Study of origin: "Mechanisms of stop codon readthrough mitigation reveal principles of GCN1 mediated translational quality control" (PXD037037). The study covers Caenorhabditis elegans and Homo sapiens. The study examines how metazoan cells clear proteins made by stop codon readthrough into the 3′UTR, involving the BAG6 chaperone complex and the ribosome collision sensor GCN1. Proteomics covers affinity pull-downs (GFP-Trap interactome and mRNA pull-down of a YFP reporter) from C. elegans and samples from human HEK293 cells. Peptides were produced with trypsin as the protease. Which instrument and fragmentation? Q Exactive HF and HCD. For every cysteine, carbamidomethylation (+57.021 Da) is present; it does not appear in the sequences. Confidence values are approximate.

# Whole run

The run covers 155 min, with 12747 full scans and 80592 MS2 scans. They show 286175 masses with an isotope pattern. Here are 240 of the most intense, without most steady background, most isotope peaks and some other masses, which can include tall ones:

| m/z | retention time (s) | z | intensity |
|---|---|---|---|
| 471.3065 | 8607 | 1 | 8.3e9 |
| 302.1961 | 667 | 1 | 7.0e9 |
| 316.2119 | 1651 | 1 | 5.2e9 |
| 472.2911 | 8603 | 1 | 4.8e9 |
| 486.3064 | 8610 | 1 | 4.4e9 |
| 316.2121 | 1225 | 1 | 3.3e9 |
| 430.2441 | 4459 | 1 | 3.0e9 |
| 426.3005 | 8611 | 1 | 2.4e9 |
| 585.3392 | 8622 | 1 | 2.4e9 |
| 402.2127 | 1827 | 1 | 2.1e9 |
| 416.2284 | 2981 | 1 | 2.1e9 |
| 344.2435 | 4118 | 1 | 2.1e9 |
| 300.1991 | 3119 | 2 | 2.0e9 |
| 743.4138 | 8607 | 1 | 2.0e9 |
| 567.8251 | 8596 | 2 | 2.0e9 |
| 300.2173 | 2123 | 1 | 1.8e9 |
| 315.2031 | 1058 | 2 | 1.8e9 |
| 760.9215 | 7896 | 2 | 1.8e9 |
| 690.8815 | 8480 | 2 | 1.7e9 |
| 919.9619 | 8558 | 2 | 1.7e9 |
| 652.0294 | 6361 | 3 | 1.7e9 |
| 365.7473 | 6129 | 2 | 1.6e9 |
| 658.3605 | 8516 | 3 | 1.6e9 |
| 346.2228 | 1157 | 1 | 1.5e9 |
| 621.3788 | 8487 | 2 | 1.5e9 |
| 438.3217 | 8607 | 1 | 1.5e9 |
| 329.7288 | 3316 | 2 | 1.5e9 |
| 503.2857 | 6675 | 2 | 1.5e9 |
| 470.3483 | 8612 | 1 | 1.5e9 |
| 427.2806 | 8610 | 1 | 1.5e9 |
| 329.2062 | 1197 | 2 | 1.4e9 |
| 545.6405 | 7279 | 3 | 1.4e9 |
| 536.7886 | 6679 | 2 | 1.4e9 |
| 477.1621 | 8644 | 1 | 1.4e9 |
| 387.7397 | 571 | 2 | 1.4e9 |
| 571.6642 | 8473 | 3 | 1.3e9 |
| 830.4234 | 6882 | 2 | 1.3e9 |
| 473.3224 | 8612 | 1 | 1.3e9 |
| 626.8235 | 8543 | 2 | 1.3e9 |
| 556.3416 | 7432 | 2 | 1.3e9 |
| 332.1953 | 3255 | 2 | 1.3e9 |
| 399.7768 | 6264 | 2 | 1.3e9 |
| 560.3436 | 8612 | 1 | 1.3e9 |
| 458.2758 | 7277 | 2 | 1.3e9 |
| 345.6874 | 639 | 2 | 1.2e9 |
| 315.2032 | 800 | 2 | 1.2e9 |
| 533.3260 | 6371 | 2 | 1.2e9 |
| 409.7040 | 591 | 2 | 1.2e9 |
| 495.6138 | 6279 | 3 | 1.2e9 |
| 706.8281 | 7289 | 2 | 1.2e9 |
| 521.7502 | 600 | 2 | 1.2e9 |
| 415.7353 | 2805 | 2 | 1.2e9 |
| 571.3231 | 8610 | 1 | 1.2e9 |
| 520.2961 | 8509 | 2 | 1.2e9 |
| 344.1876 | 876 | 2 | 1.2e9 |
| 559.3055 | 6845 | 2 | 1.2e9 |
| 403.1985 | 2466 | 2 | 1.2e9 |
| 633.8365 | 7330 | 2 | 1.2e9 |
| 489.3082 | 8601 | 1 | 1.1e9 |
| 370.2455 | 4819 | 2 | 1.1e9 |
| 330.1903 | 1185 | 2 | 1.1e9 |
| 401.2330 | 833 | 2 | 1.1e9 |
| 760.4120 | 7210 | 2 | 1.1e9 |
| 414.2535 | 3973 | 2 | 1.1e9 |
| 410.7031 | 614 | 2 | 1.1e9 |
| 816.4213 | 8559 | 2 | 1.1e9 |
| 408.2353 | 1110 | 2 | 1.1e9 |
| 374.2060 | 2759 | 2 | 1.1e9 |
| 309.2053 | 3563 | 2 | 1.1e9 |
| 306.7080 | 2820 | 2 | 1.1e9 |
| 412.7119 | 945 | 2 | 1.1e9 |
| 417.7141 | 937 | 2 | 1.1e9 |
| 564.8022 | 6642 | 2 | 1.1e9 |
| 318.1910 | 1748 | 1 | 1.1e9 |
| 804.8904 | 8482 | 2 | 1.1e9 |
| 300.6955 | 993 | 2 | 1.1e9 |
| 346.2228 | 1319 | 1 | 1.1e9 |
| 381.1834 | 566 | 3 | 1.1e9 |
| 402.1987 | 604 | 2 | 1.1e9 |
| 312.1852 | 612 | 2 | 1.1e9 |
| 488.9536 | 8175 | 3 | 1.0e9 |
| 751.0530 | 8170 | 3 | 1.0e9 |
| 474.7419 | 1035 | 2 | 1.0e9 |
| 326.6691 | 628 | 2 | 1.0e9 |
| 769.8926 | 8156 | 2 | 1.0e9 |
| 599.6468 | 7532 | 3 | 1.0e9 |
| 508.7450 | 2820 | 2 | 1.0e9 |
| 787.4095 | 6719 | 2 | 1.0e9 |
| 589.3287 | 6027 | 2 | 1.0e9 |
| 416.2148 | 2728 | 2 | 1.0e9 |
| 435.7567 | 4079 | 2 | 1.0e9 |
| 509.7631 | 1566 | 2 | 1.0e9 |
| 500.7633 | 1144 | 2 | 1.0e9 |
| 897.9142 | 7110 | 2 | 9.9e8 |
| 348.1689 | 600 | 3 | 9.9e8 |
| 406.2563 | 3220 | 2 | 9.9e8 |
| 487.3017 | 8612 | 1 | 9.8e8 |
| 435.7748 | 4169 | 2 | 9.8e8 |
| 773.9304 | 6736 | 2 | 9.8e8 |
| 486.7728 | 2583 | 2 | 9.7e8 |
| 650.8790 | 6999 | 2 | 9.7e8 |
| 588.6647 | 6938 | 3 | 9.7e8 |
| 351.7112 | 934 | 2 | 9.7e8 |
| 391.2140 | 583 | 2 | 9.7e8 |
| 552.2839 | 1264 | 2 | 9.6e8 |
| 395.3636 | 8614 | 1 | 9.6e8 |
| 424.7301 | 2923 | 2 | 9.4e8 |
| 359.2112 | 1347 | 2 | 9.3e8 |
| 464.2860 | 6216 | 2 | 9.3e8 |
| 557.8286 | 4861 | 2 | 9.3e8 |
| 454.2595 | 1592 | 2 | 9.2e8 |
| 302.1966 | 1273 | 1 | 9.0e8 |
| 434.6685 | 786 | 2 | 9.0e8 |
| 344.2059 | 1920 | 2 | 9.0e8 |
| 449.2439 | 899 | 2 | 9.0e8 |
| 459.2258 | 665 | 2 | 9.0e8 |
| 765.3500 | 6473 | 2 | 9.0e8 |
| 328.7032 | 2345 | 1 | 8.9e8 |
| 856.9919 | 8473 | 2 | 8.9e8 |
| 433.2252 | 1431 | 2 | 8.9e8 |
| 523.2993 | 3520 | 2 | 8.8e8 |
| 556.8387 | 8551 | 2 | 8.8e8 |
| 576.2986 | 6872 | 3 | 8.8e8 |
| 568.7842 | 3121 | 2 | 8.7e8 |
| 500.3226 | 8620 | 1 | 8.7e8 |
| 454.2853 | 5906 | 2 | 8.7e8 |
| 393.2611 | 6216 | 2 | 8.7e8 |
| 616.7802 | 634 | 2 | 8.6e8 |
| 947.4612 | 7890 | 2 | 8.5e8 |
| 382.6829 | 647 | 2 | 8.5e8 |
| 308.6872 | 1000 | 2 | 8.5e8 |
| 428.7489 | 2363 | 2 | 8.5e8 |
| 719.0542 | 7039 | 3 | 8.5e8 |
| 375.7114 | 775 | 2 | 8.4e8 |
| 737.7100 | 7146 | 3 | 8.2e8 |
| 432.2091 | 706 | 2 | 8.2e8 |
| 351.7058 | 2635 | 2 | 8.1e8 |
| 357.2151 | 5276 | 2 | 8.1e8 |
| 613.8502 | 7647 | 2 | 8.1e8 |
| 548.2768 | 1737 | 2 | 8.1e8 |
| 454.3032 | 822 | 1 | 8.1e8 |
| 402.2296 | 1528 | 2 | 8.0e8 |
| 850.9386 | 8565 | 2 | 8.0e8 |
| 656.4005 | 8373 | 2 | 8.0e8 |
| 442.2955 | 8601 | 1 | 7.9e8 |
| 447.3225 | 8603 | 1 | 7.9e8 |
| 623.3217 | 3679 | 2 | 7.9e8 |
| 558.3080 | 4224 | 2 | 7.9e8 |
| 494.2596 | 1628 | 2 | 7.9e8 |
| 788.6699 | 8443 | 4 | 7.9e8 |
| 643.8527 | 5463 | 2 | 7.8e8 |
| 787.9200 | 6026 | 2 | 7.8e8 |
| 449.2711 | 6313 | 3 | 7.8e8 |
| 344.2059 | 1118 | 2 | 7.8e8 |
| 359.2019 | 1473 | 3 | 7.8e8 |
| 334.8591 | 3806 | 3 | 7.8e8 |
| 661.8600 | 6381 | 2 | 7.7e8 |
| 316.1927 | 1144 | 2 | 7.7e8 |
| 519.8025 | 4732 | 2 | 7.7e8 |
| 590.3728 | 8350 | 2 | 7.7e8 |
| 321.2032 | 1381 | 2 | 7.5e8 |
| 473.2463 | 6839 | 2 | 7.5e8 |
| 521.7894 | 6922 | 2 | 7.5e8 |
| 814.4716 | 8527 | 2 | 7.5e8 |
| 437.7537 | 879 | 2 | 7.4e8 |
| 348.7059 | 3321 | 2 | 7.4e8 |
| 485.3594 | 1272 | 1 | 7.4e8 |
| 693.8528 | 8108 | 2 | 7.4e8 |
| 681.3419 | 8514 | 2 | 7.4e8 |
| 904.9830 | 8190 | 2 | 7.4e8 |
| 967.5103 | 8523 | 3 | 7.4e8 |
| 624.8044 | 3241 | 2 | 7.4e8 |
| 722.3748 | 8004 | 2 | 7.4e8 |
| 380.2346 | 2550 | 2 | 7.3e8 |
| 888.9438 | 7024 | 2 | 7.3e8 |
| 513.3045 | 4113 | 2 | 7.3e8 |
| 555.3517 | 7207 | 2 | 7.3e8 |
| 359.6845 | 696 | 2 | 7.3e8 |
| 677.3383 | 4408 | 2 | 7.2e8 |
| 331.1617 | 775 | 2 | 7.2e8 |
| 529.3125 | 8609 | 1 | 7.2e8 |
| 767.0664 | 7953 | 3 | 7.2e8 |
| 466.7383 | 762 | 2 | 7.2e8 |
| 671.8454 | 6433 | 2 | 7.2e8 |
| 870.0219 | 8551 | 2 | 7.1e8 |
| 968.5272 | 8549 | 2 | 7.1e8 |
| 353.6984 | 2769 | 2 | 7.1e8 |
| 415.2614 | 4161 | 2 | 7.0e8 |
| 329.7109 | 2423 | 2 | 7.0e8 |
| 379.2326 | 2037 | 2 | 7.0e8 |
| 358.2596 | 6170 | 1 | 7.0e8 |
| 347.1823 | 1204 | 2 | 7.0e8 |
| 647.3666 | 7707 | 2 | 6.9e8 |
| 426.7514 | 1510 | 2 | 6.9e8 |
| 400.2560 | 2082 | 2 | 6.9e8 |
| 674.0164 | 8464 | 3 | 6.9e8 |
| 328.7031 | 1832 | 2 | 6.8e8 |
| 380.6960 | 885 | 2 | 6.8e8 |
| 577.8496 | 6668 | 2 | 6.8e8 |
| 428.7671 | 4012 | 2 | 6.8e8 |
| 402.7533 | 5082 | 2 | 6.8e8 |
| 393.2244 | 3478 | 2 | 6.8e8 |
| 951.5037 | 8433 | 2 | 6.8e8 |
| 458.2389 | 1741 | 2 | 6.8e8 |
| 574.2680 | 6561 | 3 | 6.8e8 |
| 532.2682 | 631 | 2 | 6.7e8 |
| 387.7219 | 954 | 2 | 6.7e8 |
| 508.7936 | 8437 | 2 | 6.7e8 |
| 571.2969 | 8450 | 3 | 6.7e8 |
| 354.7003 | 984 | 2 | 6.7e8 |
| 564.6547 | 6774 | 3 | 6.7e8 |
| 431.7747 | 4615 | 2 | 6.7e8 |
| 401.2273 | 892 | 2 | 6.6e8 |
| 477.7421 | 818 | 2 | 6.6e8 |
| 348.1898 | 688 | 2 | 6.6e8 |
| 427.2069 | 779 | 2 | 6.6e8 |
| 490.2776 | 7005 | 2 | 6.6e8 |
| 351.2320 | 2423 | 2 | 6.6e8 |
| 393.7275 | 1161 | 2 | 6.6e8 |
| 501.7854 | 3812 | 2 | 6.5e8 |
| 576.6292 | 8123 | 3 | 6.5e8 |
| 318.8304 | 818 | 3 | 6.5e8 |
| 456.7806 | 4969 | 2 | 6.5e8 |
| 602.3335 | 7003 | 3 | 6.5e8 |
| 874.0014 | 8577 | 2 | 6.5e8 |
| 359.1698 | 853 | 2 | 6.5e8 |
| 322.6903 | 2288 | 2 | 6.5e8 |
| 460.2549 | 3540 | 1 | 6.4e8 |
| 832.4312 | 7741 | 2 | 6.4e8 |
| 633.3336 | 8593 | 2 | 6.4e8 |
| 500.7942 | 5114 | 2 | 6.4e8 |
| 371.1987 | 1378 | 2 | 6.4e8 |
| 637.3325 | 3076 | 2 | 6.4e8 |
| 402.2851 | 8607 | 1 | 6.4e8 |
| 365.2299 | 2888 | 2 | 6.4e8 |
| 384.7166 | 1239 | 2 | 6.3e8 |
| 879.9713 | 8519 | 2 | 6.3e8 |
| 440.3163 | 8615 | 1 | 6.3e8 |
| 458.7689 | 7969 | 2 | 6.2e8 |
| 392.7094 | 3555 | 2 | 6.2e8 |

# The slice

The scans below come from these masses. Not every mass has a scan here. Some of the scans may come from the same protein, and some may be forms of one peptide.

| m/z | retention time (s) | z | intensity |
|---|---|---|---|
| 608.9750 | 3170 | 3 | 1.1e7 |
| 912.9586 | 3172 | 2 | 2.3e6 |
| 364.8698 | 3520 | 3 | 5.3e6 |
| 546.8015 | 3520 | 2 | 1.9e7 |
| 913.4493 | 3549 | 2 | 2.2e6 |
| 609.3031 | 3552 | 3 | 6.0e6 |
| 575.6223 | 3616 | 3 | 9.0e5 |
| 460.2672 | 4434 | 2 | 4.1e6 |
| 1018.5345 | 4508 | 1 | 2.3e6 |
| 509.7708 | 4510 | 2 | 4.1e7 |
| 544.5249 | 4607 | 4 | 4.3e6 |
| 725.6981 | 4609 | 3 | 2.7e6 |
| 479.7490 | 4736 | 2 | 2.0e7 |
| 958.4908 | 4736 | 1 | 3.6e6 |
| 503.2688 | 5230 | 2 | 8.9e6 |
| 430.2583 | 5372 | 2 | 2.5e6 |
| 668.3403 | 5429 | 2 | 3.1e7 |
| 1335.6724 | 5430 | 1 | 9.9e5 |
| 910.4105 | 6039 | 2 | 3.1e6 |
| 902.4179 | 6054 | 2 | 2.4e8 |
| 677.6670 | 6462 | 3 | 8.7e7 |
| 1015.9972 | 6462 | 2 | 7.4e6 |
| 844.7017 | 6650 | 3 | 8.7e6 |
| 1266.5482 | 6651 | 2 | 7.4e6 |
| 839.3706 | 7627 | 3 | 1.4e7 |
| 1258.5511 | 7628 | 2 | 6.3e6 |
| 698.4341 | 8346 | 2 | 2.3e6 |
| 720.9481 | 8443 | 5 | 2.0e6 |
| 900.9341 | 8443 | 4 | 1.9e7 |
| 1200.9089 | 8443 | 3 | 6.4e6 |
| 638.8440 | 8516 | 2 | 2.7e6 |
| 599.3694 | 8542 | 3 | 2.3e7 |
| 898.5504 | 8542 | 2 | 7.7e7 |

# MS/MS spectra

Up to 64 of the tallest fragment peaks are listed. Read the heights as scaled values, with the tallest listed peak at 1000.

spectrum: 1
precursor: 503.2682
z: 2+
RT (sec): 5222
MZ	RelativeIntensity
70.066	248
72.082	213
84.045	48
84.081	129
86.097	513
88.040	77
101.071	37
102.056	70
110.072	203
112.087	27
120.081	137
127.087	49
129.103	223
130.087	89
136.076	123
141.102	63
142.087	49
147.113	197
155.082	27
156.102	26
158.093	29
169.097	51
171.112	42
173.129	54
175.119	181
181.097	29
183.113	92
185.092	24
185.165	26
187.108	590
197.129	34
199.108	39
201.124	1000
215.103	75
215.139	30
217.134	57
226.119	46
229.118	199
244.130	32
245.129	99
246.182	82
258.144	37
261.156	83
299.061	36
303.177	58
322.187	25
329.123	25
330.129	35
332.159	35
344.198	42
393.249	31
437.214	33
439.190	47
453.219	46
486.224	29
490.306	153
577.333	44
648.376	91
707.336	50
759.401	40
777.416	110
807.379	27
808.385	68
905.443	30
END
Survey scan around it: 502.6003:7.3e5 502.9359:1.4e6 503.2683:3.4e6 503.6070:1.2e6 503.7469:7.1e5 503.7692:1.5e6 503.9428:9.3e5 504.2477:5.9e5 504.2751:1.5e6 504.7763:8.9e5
Putative peptide: DLEASPFVK, secure
Assignments: 70.066 = Imm-P | 72.082 = Imm-V | 84.045 = Imm-E-H2O | 84.081 = Imm-K-NH3 | 86.097 = Imm-L/I | 88.040 = a1 | 102.056 = Imm-E | 120.081 = Imm-F | 129.103 = y1-H2O | 130.087 = y1-NH3 | 147.113 = y1 | 185.092 = internal SP | 201.124 = a2 | 217.134 = internal PF-CO | 229.118 = b2 | 245.129 = internal PF | 246.182 = y2 | 332.159 = internal SPF | 344.198 = internal PFV | 393.249 = y3 | 490.306 = y4 | 577.333 = y5 | 648.376 = y6 | 759.401 = y7-H2O | 777.416 = y7

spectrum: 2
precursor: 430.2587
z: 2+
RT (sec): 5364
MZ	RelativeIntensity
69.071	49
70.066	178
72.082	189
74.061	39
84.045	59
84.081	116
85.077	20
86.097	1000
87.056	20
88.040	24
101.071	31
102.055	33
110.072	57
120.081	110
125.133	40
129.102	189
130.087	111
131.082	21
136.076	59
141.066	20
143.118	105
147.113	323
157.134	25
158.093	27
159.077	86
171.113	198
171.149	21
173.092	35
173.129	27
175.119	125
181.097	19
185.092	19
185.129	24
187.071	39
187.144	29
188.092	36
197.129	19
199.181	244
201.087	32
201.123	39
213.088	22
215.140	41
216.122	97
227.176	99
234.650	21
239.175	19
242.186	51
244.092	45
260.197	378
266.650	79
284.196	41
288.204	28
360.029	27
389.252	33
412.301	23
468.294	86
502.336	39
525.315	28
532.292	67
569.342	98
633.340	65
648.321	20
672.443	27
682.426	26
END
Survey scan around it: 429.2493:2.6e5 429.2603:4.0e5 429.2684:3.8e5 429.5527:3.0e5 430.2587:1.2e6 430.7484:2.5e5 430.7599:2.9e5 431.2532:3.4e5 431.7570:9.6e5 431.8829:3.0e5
Putative peptide: LLTPM(ox)IR, probable
Assignments: 70.066 = Imm-P | 74.061 = Imm-T | 86.097 = Imm-L/I | 158.093 = y1-NH3 | 175.119 = y1 | 199.181 = a2 | 227.176 = b2 | 234.650 = y4-CH4SO²⁺ | 266.650 = y4²⁺ | 288.204 = y2 | 468.294 = y4-CH4SO | 532.292 = y4 | 569.342 = y5-CH4SO | 633.340 = y5 | 682.426 = y6-CH4SO

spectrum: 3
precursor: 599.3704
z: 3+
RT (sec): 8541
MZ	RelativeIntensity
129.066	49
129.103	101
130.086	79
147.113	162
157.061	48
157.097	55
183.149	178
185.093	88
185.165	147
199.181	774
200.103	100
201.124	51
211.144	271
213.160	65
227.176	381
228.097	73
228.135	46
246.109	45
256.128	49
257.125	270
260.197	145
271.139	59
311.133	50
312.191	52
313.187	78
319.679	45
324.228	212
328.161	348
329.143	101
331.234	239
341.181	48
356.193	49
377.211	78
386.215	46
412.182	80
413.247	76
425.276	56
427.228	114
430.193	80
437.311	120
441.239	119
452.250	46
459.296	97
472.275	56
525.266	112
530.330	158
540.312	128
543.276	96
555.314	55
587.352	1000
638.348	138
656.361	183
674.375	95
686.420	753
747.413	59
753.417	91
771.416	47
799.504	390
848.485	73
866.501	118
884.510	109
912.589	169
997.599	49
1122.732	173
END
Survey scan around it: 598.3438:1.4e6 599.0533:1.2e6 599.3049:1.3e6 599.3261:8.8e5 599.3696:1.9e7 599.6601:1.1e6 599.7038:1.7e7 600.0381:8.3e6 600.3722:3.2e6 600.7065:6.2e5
Putative peptide: ILSSATTPLIIVGAQALK, secure
Assignments: 129.066 = internal GA | 129.103 = y1-H2O | 130.086 = y1-NH3 | 147.113 = y1 | 157.097 = internal VG | 183.149 = internal PL-CO | 185.165 = internal IV-CO | 199.181 = a2 | 200.103 = internal AQ | 201.124 = internal LS | 211.144 = internal PL | 213.160 = internal IV | 227.176 = b2 | 228.097 = internal SSA-H2O | 228.135 = internal VGA | 246.109 = internal SSA | 257.125 = internal GAQ | 260.197 = y2 | 271.139 = internal AQA | 312.191 = internal TPL | 313.187 = internal QAL | 324.228 = internal PLI | 328.161 = internal GAQA | 331.234 = y3 | 356.193 = internal VGAQ | 425.276 = internal TPLI | 437.311 = internal PLII | 459.296 = y4 | 472.275 = b5 | 530.330 = y5 | 555.314 = b6-H2O | 587.352 = y6 | 656.361 = b7-H2O | 674.375 = b7 | 686.420 = y7 | 753.417 = b8-H2O | 799.504 = y8 | 866.501 = b9-H2O | 884.510 = b9 | 912.589 = y9 | 997.599 = b10 | 1122.732 = y11

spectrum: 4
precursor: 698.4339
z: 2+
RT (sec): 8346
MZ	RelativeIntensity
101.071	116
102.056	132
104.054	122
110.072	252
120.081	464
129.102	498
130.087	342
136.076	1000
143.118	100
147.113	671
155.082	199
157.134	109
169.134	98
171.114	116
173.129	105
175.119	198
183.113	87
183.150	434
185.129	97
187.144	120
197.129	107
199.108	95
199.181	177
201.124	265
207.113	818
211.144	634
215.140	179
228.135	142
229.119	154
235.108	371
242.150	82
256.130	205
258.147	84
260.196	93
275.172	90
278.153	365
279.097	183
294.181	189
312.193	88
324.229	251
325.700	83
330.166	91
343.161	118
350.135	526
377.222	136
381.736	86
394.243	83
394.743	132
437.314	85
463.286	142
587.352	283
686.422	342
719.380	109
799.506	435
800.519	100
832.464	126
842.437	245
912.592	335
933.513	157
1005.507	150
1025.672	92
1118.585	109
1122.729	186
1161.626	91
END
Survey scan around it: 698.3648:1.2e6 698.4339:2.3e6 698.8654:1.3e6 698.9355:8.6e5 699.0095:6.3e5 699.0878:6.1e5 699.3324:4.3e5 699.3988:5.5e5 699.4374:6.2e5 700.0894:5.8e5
Compared with scan 3, the neutral mass is about 400.24 Da lighter. Shared peaks include scan 3's y1, y2, y6, y7, y8, y9 and y11.
Putative peptide: ATTPLIIVGAQALK, secure
Assignments: 101.071 = Imm-Q | 129.102 = y1-H2O | 130.087 = y1-NH3 | 147.113 = y1 | 155.082 = b2-H2O | 228.135 = internal VGA | 256.130 = b3-H2O | 260.196 = y2 | 294.181 = internal TPL-H2O | 312.193 = internal TPL | 324.229 = internal PLI | 437.314 = internal PLII | 587.352 = y6 | 686.422 = y7 | 799.506 = y8 | 912.592 = y9 | 1025.672 = y10 | 1122.729 = y11

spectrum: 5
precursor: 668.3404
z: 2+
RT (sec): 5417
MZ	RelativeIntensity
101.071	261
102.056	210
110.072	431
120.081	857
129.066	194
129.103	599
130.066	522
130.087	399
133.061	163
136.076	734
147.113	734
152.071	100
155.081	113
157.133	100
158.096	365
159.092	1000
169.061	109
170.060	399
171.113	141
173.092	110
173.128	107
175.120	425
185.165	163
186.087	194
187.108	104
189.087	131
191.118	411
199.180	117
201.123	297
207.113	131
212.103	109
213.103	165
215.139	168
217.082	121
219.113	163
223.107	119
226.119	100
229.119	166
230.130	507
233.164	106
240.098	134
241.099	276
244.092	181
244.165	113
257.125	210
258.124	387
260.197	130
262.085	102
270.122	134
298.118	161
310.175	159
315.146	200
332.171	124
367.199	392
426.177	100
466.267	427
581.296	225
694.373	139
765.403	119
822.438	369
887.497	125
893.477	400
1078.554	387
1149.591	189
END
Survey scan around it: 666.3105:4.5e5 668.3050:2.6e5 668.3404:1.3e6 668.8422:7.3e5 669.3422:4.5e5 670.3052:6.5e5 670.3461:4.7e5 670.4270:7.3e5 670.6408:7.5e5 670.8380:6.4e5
Putative peptide: WAGQAGALDVGYK, secure
Assignments: 101.071 = Imm-Q | 129.066 = internal AG | 129.103 = y1-H2O | 130.087 = y1-NH3 | 136.076 = Imm-Y | 147.113 = y1 | 159.092 = Imm-W | 186.087 = internal GQ | 201.123 = internal LD-CO | 229.119 = internal LD | 230.130 = a2 | 257.125 = internal AGQ | 258.124 = b2 | 310.175 = y2 | 315.146 = b3 | 367.199 = y3 | 426.177 = b4-NH3 | 466.267 = y4 | 581.296 = y5 | 694.373 = y6 | 822.438 = y8 | 893.477 = y9 | 1078.554 = y11 | 1149.591 = y12

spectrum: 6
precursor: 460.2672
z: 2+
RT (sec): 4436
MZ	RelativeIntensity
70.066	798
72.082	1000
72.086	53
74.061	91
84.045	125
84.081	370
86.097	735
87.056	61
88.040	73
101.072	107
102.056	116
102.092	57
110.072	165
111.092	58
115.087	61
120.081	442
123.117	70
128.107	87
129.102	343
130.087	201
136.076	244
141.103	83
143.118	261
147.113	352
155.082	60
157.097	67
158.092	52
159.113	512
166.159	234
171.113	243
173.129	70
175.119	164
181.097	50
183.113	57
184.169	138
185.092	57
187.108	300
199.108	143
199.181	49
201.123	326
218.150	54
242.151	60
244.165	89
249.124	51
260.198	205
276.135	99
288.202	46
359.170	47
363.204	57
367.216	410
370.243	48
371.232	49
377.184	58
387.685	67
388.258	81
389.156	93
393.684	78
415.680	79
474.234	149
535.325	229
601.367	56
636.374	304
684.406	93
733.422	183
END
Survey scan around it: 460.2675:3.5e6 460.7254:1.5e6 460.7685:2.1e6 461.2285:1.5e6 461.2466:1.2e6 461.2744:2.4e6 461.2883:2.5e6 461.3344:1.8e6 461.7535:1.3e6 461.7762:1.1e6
Putative peptide: VSPTFQLK, secure
Assignments: 70.066 = Imm-P | 72.082 = Imm-V | 74.061 = Imm-T | 84.045 = Imm-Q-NH3 | 84.081 = Imm-K-NH3 | 86.097 = Imm-L/I | 101.072 = Imm-Q | 120.081 = Imm-F | 129.102 = y1-H2O | 130.087 = y1-NH3 | 147.113 = y1 | 157.097 = internal SP-CO | 159.113 = a2 | 171.113 = internal PT-CO | 181.097 = internal PT-H2O | 185.092 = internal SP | 187.108 = b2 | 199.108 = internal PT | 242.151 = internal QL | 249.124 = internal TF | 260.198 = y2 | 276.135 = internal FQ | 359.170 = internal TFQ-H2O | 367.216 = y6²⁺ | 370.243 = y3-H2O | 371.232 = y3-NH3 | 377.184 = internal TFQ | 388.258 = y3 | 474.234 = internal PTFQ | 535.325 = y4 | 636.374 = y5 | 733.422 = y6

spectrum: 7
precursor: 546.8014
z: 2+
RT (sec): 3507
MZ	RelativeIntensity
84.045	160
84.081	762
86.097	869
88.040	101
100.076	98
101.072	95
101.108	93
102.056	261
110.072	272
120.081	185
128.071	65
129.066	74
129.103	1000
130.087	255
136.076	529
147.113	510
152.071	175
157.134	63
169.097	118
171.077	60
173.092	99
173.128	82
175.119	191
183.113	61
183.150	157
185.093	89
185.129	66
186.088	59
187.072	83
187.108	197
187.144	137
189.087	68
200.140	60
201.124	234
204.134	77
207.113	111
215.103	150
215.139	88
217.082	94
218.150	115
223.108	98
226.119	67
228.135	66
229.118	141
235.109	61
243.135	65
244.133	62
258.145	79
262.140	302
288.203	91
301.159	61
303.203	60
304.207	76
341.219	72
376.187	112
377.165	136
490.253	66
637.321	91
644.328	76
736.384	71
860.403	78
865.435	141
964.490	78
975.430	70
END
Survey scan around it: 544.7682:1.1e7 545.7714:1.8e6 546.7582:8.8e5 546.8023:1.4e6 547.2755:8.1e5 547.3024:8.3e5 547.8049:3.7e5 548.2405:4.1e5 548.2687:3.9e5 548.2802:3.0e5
Putative peptide: KVEVFIDDK, secure
Assignments: 84.045 = Imm-E-H2O | 84.081 = Imm-K-NH3 | 86.097 = Imm-L/I | 88.040 = Imm-D | 101.108 = a1 | 102.056 = Imm-E | 120.081 = Imm-F | 129.103 = y1-H2O | 130.087 = y1-NH3 | 147.113 = y1 | 244.133 = y2-H2O | 262.140 = y2 | 376.187 = internal EVF | 377.165 = y3 | 490.253 = y4 | 637.321 = y5 | 736.384 = y6 | 865.435 = y7 | 964.490 = y8

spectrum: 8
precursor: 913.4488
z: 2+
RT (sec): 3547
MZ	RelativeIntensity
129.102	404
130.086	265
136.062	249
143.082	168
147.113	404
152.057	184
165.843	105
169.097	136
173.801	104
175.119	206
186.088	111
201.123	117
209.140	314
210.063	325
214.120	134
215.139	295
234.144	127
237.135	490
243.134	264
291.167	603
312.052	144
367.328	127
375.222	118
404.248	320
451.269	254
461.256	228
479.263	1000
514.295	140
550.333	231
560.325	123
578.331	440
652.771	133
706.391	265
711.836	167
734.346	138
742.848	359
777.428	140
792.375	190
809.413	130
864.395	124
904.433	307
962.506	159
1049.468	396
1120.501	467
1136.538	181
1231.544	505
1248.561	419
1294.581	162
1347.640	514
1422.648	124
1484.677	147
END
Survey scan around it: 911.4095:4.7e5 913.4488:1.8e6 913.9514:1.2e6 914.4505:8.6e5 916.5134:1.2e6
Putative peptide: EIVHVQAGQCGN(deam)QIGSK, probable
Assignments: 129.102 = y1-H2O | 130.086 = y1-NH3 | 147.113 = y1 | 186.088 = internal GQ | 209.140 = internal VH-CO | 215.139 = a2 | 234.144 = y2 | 237.135 = internal VH | 243.134 = b2 | 291.167 = y3 | 404.248 = y4 | 451.269 = a4 | 461.256 = b4-H2O | 479.263 = b4 | 514.295 = y5-H2O | 550.333 = a5 | 560.325 = b5-H2O | 578.331 = b5 | 706.391 = b6 | 711.836 = b13²⁺ | 734.346 = y14-NH3²⁺ | 742.848 = y14²⁺ | 777.428 = b7 | 792.375 = y15²⁺ | 864.395 = y8 | 904.433 = parent-H2O²⁺ | 962.506 = b9 | 1049.468 = y10 | 1120.501 = y11 | 1231.544 = y12-NH3 | 1248.561 = y12 | 1294.581 = b12 | 1347.640 = y13 | 1422.648 = b13 | 1484.677 = y14

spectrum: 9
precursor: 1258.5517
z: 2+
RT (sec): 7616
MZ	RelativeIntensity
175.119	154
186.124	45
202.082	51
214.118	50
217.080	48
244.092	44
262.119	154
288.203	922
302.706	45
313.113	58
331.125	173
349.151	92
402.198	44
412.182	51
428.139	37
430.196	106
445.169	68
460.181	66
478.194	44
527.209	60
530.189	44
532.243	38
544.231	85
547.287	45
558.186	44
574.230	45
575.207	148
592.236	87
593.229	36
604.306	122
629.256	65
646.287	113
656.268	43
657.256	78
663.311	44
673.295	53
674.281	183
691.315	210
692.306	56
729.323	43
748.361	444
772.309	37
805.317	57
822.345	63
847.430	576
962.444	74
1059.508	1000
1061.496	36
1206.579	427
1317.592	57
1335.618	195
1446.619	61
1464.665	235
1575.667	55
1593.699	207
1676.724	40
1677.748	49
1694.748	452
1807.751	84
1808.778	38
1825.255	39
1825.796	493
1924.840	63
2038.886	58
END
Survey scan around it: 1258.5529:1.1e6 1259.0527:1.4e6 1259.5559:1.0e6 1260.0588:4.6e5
Putative peptide: FNSENVMTEEEFPDVGSGGSDLR, secure
Assignments: 175.119 = y1 | 186.124 = internal NV-CO | 202.082 = internal NS | 214.118 = internal NV | 217.080 = internal SE | 244.092 = internal EN | 262.119 = b2 | 288.203 = y2 | 313.113 = internal NSE-H2O | 331.125 = internal NSE | 349.151 = b3 | 430.196 = internal SENV | 445.169 = internal NSEN | 460.181 = b4-H2O | 478.194 = b4 | 547.287 = y5 | 574.230 = b5-H2O | 575.207 = b5-NH3 | 592.236 = b5 | 604.306 = y6 | 673.295 = b6-H2O | 674.281 = b6-NH3 | 748.361 = y8 | 805.317 = b7-NH3 | 822.345 = b7 | 847.430 = y9 | 1059.508 = y11 | 1206.579 = y12 | 1335.618 = y13 | 1464.665 = y14 | 1593.699 = y15 | 1676.724 = y16-H2O | 1694.748 = y16 | 1807.751 = b16-H2O | 1808.778 = y17-NH3 | 1825.796 = y17 | 2038.886 = y19

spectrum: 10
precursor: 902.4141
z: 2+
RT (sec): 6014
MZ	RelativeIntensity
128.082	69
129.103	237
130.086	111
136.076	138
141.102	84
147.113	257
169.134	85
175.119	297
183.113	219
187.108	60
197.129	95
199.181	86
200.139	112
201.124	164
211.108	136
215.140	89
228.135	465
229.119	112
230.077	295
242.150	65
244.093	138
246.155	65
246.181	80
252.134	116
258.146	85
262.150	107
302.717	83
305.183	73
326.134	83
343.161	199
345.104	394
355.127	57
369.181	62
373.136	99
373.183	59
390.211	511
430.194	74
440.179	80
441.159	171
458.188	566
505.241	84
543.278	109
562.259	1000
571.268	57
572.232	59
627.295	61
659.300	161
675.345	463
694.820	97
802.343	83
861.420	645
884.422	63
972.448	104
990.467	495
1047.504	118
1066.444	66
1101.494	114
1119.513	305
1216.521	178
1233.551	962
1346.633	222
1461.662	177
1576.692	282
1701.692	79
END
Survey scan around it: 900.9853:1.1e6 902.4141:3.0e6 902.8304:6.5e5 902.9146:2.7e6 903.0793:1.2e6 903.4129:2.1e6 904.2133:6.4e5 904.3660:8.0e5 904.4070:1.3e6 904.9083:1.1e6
Putative peptide: INDDINEEWIGDQSR, secure
Assignments: 175.119 = y1 | 200.139 = a2 | 201.124 = internal DI-CO | 211.108 = b2-NH3 | 228.135 = b2 | 229.119 = internal DI | 230.077 = internal ND | 244.093 = internal NE | 262.150 = y2 | 326.134 = b3-NH3 | 343.161 = b3 | 345.104 = internal NDD | 355.127 = internal NEE-H2O | 373.136 = internal NEE | 373.183 = y3-NH3 | 390.211 = y3 | 430.194 = a4 | 440.179 = b4-H2O | 441.159 = b4-NH3 | 458.188 = b4 | 505.241 = y4 | 543.278 = a5 | 562.259 = y5 | 571.268 = b5 | 675.345 = y6 | 861.420 = y7 | 972.448 = y8-H2O | 990.467 = y8 | 1101.494 = y9-H2O | 1119.513 = y9 | 1216.521 = y10-NH3 | 1233.551 = y10 | 1346.633 = y11 | 1461.662 = y12 | 1576.692 = y13

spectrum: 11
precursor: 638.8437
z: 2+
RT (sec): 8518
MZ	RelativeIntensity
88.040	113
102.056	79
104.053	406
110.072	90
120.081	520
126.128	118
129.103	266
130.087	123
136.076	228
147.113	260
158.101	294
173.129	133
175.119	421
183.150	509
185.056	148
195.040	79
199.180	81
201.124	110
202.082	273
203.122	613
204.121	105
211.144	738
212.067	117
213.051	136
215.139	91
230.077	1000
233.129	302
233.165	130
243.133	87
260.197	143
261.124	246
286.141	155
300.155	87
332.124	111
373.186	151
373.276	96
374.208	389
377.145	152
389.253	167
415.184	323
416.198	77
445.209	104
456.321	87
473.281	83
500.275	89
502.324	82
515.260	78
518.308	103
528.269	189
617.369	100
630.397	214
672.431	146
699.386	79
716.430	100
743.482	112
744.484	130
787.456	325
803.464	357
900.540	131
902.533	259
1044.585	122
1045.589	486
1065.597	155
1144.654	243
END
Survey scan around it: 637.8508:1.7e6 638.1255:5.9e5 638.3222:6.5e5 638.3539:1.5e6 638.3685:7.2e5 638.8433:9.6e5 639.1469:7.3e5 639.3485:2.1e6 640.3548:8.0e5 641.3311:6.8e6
Putative peptide: DNFIDGIEILK, secure
Assignments: 88.040 = a1 | 102.056 = Imm-E | 120.081 = Imm-F | 129.103 = y1-H2O | 130.087 = y1-NH3 | 147.113 = y1 | 202.082 = a2 | 212.067 = b2-H2O | 213.051 = b2-NH3 | 230.077 = b2 | 260.197 = y2 | 286.141 = internal IDG | 300.155 = internal GIE | 377.145 = b3 | 415.184 = internal DGIE | 502.324 = y4 | 672.431 = y6 | 787.456 = y7 | 900.540 = y8

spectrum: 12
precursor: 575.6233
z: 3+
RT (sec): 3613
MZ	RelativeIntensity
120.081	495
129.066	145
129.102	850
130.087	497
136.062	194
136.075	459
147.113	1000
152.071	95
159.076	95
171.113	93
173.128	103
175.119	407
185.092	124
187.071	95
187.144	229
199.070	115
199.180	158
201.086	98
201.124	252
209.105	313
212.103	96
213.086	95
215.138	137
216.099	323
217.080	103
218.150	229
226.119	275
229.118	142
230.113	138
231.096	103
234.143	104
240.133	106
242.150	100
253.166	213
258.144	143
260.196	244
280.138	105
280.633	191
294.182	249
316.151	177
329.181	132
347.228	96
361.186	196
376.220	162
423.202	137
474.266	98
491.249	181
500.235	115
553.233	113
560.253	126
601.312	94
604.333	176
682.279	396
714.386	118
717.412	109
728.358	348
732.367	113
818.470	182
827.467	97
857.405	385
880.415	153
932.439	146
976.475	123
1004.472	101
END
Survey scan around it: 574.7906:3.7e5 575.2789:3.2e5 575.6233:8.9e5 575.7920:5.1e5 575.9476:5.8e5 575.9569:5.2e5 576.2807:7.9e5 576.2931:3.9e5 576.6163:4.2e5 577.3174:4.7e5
Putative peptide: AHAGSEEPQTLLDTQK, secure
Assignments: 129.102 = y1-H2O | 130.087 = y1-NH3 | 147.113 = y1 | 209.105 = b2 | 216.099 = internal AGS | 258.144 = y2-NH3 | 280.138 = b3 | 376.220 = y3 | 491.249 = y4 | 553.233 = b6 | 604.333 = y5 | 682.279 = b7 | 717.412 = y6 | 818.470 = y7

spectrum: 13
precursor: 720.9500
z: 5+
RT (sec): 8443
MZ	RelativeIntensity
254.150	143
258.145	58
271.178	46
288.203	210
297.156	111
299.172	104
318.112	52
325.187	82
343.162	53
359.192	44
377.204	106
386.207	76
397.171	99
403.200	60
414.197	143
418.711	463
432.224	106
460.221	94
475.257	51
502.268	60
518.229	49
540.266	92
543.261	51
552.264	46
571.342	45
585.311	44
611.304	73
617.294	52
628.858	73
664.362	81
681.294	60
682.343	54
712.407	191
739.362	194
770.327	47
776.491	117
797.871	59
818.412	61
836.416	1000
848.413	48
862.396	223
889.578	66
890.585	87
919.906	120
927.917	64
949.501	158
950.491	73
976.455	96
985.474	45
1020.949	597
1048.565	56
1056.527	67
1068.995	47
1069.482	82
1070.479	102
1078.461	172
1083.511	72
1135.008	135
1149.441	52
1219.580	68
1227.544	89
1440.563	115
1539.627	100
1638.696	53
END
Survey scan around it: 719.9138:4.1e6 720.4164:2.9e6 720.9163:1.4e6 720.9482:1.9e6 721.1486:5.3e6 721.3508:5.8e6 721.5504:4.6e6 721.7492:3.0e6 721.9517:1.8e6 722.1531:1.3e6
Putative peptide: ANLDPSAFVVYQGHHGDAGAEMADVVLPGAAYTEK, probable
Assignments: 258.145 = y2-H2O | 271.178 = a3 | 297.156 = internal PGAA | 299.172 = b3 | 318.112 = internal MAD | 343.162 = internal NLD | 359.192 = y3-H2O | 377.204 = y3 | 386.207 = a4 | 397.171 = b4-NH3 | 403.200 = internal PSAF | 414.197 = b4 | 418.711 = y8²⁺ | 460.221 = internal PGAAY | 475.257 = y9²⁺ | 502.268 = internal PSAFV | 540.266 = y4 | 611.304 = y5 | 682.343 = y6 | 739.362 = y7 | 818.412 = y8-H2O | 836.416 = y8 | 949.501 = y9 | 1048.565 = y10 | 1068.995 = b21²⁺ | 1227.544 = b24²⁺

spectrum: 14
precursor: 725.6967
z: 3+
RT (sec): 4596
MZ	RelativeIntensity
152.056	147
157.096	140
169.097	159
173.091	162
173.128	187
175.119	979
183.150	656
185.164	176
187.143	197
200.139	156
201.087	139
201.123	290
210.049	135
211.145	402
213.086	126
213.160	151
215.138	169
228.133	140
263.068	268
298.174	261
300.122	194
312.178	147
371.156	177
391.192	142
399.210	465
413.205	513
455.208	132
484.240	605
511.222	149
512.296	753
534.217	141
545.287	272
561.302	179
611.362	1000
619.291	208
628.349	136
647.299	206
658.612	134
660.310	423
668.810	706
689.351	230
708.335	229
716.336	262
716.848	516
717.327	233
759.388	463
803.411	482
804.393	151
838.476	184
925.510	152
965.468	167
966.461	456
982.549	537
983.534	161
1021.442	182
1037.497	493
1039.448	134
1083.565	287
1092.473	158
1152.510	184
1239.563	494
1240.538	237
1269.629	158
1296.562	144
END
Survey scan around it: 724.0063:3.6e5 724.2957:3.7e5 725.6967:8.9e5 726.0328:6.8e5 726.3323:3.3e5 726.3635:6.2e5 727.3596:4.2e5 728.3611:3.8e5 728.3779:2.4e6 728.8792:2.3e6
Putative peptide: KTESVDVM(ox)DATGSNIVLSHR, secure
Assignments: 175.119 = y1 | 312.178 = y2 | 399.210 = y3 | 511.222 = b9²⁺ | 512.296 = y4 | 545.287 = b5 | 611.362 = y5 | 660.310 = b6 | 717.327 = b14-H2O²⁺ | 759.388 = b7 | 838.476 = y7 | 925.510 = y8 | 982.549 = y9 | 1021.442 = b9 | 1092.473 = b10

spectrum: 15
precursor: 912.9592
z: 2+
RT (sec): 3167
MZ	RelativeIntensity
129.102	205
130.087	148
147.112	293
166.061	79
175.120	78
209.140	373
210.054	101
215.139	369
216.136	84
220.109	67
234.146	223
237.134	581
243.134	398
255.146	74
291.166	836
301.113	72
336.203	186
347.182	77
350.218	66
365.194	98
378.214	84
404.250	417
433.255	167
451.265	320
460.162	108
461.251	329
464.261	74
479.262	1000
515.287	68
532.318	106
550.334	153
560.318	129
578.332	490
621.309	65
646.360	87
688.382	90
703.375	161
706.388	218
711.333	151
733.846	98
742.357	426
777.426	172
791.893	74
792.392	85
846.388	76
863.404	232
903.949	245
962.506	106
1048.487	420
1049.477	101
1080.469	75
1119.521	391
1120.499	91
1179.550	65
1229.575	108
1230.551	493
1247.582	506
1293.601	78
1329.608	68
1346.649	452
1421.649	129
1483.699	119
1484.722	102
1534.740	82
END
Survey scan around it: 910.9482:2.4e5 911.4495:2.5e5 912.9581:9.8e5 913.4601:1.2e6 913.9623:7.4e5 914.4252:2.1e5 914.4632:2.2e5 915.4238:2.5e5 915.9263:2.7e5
Compared with scan 8, this peptide measures about 0.98 Da lighter. Recurring here: that scan's b5, b6, b7, b9, y1, y2, y3 and y4. Moved by the same mass, divided by the ion's charge: that scan's b12 to 1293.601, b13 to 1421.649, b13²⁺ to 711.333, y8 to 863.404, y10 to 1048.487.
Putative peptide: EIVHVQAGQCGNQIGSK, secure
Assignments: 129.102 = y1-H2O | 130.087 = y1-NH3 | 147.112 = y1 | 209.140 = internal VH-CO | 215.139 = a2 | 216.136 = y2-H2O | 234.146 = y2 | 237.134 = internal VH | 243.134 = b2 | 291.166 = y3 | 336.203 = internal VHV | 350.218 = internal IVH | 365.194 = internal HVQ | 404.250 = y4 | 451.265 = a4 | 460.162 = internal QCGN | 461.251 = b4-H2O | 464.261 = internal VHVQ | 479.262 = b4 | 515.287 = y5-NH3 | 550.334 = a5 | 560.318 = b5-H2O | 578.332 = b5 | 688.382 = b6-H2O | 703.375 = y7 | 706.388 = b6 | 711.333 = b13²⁺ | 733.846 = y14-NH3²⁺ | 742.357 = y14²⁺ | 777.426 = b7 | 791.893 = y15²⁺ | 792.392 = y15²⁺ isotope | 863.404 = y8 | 903.949 = parent-H2O²⁺ | 962.506 = b9 | 1048.487 = y10 | 1119.521 = y11 | 1179.550 = b11 | 1229.575 = y12-H2O | 1230.551 = y12-NH3 | 1247.582 = y12 | 1293.601 = b12 | 1346.649 = y13 | 1421.649 = b13 | 1483.699 = y14 | 1534.740 = b14

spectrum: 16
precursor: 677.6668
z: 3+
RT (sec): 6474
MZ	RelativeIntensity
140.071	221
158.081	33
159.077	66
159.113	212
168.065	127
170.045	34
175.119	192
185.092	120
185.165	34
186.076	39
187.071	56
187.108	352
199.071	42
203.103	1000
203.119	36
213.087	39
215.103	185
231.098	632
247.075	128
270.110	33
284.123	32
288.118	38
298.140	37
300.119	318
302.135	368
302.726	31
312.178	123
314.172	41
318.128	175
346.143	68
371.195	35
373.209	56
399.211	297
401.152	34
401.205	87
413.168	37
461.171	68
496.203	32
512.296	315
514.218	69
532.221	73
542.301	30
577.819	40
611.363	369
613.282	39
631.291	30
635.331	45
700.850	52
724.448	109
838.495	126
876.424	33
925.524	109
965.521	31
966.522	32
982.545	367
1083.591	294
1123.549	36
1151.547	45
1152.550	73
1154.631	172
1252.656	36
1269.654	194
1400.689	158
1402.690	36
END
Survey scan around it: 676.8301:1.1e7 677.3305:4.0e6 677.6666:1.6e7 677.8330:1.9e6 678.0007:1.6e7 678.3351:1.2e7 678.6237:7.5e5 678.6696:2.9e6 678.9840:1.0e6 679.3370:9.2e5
Against scan 14, this peptide measures about 144.09 Da lighter. Recurring here: scan 14's y1, y2, y3, y4, y5, y7, y8 and y9.
Putative peptide: TESVDVMDATGSNIVLSHR, secure
Assignments: 159.077 = internal TG | 159.113 = internal SV-CO | 175.119 = y1 | 187.071 = internal DA | 187.108 = internal SV | 203.103 = a2 | 213.087 = b2-H2O | 215.103 = internal VD | 231.098 = b2 | 247.075 = internal MD | 270.110 = internal DAT-H2O | 284.123 = internal SVD-H2O | 288.118 = internal DAT | 300.119 = b3-H2O | 302.135 = internal SVD | 312.178 = y2 | 314.172 = internal VDV | 318.128 = b3 | 346.143 = internal DVM | 399.211 = y3 | 401.205 = internal SVDV | 461.171 = internal DVMD | 512.296 = y4 | 514.218 = b5-H2O | 532.221 = b5 | 542.301 = y10²⁺ | 577.819 = y11²⁺ | 611.363 = y5 | 613.282 = b6-H2O | 631.291 = b6 | 635.331 = y12²⁺ | 700.850 = y13²⁺ | 724.448 = y6 | 838.495 = y7 | 925.524 = y8 | 965.521 = y9-NH3 | 966.522 = y9-NH3 isotope | 982.545 = y9 | 1083.591 = y10 | 1154.631 = y11 | 1269.654 = y12 | 1400.689 = y13

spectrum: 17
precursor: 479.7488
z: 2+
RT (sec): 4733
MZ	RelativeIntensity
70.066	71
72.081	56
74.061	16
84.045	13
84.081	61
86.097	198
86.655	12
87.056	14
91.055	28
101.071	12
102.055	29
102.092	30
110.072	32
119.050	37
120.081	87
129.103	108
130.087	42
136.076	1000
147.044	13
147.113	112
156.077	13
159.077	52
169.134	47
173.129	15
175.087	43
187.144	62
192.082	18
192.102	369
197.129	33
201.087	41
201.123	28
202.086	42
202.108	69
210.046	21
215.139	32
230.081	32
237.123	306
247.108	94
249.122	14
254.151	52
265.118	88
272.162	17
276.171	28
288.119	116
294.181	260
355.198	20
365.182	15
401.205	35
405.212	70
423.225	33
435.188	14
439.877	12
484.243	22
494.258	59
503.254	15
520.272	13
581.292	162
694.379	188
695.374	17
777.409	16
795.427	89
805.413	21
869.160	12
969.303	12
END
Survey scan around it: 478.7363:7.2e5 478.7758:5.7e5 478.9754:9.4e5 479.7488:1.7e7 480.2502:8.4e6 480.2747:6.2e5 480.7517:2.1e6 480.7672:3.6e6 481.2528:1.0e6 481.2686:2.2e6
Putative peptide: YTLSAEFK, secure
Assignments: 74.061 = Imm-T | 84.045 = Imm-E-H2O | 84.081 = Imm-K-NH3 | 86.097 = Imm-L/I | 102.055 = Imm-E | 120.081 = Imm-F | 129.103 = y1-H2O | 130.087 = y1-NH3 | 136.076 = Imm-Y | 147.113 = y1 | 159.077 = internal SA | 173.129 = internal LS-CO | 187.144 = internal TL-CO | 197.129 = internal TL-H2O | 201.087 = internal AE | 201.123 = internal LS | 215.139 = internal TL | 237.123 = a2 | 247.108 = b2-H2O | 254.151 = internal LSA-H2O | 265.118 = b2 | 272.162 = internal LSA | 276.171 = y2-H2O | 288.119 = internal SAE | 294.181 = y2 | 401.205 = internal LSAE | 405.212 = y3-H2O | 423.225 = y3 | 435.188 = internal SAEF | 494.258 = y4 | 581.292 = y5 | 694.379 = y6 | 777.409 = y7-H2O | 795.427 = y7

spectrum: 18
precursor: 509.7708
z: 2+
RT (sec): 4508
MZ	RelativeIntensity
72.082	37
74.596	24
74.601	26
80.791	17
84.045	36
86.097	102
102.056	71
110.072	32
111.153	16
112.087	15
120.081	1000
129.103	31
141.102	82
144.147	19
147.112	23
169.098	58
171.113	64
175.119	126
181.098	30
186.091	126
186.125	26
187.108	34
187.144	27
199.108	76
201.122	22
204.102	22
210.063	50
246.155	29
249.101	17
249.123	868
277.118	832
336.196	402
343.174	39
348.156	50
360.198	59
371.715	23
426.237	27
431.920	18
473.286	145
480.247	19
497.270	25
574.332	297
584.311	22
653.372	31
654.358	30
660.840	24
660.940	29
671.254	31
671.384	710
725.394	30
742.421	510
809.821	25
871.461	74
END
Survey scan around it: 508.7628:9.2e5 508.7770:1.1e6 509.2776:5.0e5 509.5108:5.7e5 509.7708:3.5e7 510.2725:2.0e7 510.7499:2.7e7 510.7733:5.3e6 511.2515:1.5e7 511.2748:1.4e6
Putative peptide: FEAPTLNAR, secure
Assignments: 84.045 = Imm-E-H2O | 86.097 = Imm-L/I | 102.056 = Imm-E | 112.087 = Imm-R-NH3 | 120.081 = Imm-F | 141.102 = internal AP-CO | 169.098 = internal AP | 171.113 = internal PT-CO | 175.119 = y1 | 181.098 = internal PT-H2O | 199.108 = internal PT | 246.155 = y2 | 249.123 = a2 | 277.118 = b2 | 336.196 = y6²⁺ | 343.174 = y3-NH3 | 348.156 = b3 | 360.198 = y3 | 371.715 = y7²⁺ | 426.237 = internal PTLN | 473.286 = y4 | 497.270 = internal PTLNA | 574.332 = y5 | 653.372 = y6-H2O | 654.358 = y6-NH3 | 671.384 = y6 | 725.394 = y7-NH3 | 742.421 = y7 | 871.461 = y8

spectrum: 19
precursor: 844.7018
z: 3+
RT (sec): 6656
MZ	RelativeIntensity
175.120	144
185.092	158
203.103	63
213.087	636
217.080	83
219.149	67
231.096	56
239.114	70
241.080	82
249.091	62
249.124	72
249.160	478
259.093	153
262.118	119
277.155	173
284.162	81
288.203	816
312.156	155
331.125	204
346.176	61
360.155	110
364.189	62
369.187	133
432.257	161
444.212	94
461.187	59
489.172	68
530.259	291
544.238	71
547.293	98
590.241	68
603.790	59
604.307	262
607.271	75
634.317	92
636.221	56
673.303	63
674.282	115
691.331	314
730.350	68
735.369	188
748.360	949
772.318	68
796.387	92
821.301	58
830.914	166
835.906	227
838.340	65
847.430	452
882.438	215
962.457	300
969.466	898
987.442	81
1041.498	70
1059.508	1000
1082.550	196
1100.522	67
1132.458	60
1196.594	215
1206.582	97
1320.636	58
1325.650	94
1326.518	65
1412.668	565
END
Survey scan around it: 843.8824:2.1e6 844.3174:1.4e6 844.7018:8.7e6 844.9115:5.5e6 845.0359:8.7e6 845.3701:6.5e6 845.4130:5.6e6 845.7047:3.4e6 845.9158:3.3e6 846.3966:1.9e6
Relative to scan 9, this peptide measures about 15.99 Da heavier. The peaks in common include scan 9's y1, y2, y5, y6, y8, y9, y11 and y12. Moved by the same mass: scan 9's b7 to 838.340.
Putative peptide: FNSENVM(ox)TEEEFPDVGSGGSDLR, secure
Assignments: 175.120 = y1 | 185.092 = internal PD-CO | 203.103 = internal TE-CO | 213.087 = internal PD | 217.080 = internal SE | 231.096 = internal TE | 249.091 = internal M(ox)T | 259.093 = internal EE | 262.118 = b2 | 288.203 = y2 | 312.156 = internal PDV | 331.125 = internal NSE | 346.176 = y7²⁺ | 360.155 = internal FPD | 530.259 = y11²⁺ | 547.293 = y5 | 603.790 = y12²⁺ | 604.307 = y6 | 673.303 = b6-H2O | 674.282 = b6-NH3 | 691.331 = y7 | 730.350 = y8-H2O | 748.360 = y8 | 838.340 = b7 | 847.430 = y9 | 962.457 = y10 | 1041.498 = y11-H2O | 1059.508 = y11 | 1206.582 = y12 | 1326.518 = b11
Apparently also in the isolation window: YISENISFTSDSIGR, charge 2, m/z 844.91; its peaks: 277.155 = b2 | 364.189 = b3 | 432.257 = y4 | 607.271 = b5 | 634.317 = y6 | 735.369 = y7 | 882.438 = y8 | 969.466 = y9 | 1082.550 = y10 | 1196.594 = y11 | 1412.668 = y13

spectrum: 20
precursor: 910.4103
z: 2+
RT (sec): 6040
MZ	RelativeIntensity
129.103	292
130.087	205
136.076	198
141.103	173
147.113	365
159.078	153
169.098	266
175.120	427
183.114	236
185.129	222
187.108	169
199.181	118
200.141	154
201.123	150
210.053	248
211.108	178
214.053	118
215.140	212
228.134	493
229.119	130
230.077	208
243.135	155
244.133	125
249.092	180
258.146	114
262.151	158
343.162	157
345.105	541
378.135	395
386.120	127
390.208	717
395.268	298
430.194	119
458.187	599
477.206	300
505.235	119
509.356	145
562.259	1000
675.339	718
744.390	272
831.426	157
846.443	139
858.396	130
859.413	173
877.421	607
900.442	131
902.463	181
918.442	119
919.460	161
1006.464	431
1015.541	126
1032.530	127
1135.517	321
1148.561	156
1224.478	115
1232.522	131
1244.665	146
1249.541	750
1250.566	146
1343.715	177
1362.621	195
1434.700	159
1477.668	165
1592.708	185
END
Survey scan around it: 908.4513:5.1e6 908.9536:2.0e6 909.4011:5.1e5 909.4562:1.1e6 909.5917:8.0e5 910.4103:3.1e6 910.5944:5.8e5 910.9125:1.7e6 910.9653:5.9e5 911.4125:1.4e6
Compared with scan 10, this peptide measures about 15.99 Da heavier. The peaks in common include that scan's b3, b4, y1, y2, y3, y4, y5 and y6. Shifted by that mass: scan 10's y7 to 877.421, y8 to 1006.464, y9 to 1135.517, y10 to 1249.541, y11 to 1362.621.
Putative peptide: INDDINEEW(ox)IGDQSR, probable
Assignments: 175.120 = y1 | 200.141 = a2 | 201.123 = internal DI-CO | 211.108 = b2-NH3 | 228.134 = b2 | 229.119 = internal DI | 230.077 = internal ND | 262.151 = y2 | 343.162 = b3 | 345.105 = internal NDD | 390.208 = y3 | 430.194 = a4 | 458.187 = b4 | 505.235 = y4 | 562.259 = y5 | 675.339 = y6 | 859.413 = y7-H2O | 877.421 = y7 | 1006.464 = y8 | 1135.517 = y9 | 1232.522 = y10-NH3 | 1249.541 = y10 | 1362.621 = y11 | 1477.668 = y12 | 1592.708 = y13

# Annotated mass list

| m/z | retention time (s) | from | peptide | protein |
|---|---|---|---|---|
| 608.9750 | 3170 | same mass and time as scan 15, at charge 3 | EIVHVQAGQCGNQIGSK | tbb-2 |
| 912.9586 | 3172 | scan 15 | EIVHVQAGQCGNQIGSK | tbb-2 |
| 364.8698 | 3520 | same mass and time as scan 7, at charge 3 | KVEVFIDDK | nuo-5 |
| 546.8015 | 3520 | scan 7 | KVEVFIDDK | nuo-5 |
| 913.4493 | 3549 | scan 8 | EIVHVQAGQCGN(deam)QIGSK | tbb-2 |
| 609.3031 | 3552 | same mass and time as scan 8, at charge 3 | EIVHVQAGQCGN(deam)QIGSK | tbb-2 |
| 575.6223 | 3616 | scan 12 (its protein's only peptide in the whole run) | AHAGSEEPQTLLDTQK | zyg-12 (rests on one peptide) |
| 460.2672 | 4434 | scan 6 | VSPTFQLK | Store-operated calcium entry-associated regulatory factor (Q22254) |
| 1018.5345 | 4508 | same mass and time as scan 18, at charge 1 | FEAPTLNAR | nuo-5 |
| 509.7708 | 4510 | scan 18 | FEAPTLNAR | nuo-5 |
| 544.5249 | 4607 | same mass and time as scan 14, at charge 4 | KTESVDVM(ox)DATGSNIVLSHR | nuo-5 |
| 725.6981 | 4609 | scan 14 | KTESVDVM(ox)DATGSNIVLSHR | nuo-5 |
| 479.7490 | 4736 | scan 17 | YTLSAEFK | spcs-2 |
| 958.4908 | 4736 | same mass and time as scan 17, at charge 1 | YTLSAEFK | spcs-2 |
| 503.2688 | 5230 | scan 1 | DLEASPFVK | nuo-5 |
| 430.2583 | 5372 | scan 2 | LLTPM(ox)IR | nuo-5 |
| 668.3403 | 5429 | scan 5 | WAGQAGALDVGYK | nuo-5 |
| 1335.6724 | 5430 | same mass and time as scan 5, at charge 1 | WAGQAGALDVGYK | nuo-5 |
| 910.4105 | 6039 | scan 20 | INDDINEEW(ox)IGDQSR | nuo-5 |
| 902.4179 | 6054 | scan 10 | INDDINEEWIGDQSR | nuo-5 |
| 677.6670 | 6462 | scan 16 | TESVDVMDATGSNIVLSHR | nuo-5 |
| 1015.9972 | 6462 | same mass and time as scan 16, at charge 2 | TESVDVMDATGSNIVLSHR | nuo-5 |
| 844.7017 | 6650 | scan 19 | FNSENVM(ox)TEEEFPDVGSGGSDLR | nuo-5 |
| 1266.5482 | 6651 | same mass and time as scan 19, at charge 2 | FNSENVM(ox)TEEEFPDVGSGGSDLR | nuo-5 |
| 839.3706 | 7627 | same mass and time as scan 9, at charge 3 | FNSENVMTEEEFPDVGSGGSDLR | nuo-5 |
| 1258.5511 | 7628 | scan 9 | FNSENVMTEEEFPDVGSGGSDLR | nuo-5 |
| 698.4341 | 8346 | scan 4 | ATTPLIIVGAQALK | nuo-5 |
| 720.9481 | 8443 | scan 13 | ANLDPSAFVVYQGHHGDAGAEMADVVLPGAAYTEK | nuo-5 |
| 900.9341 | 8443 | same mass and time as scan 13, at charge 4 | ANLDPSAFVVYQGHHGDAGAEMADVVLPGAAYTEK | nuo-5 |
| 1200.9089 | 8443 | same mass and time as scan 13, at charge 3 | ANLDPSAFVVYQGHHGDAGAEMADVVLPGAAYTEK | nuo-5 |
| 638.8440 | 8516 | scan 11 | DNFIDGIEILK | EF-hand domain-containing protein (Q22159) |
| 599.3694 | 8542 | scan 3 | ILSSATTPLIIVGAQALK | nuo-5 |
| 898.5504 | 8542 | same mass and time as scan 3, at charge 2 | ILSSATTPLIIVGAQALK | nuo-5 |

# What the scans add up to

- Scans 1, 2, 3, 4, 5, 7, 9, 10, 13, 14, 16, 18, 19 and 20: 12 peptides of NADH-ubiquinone oxidoreductase 75 kDa subunit, mitochondrial (nuo-5, Q9N4Y8). These scans cover residues 31-39, 250-269, 280-294, 305-311, 364-386, 413-421, 469-486, 519-531, 558-592 and 658-666 of its 729 residues.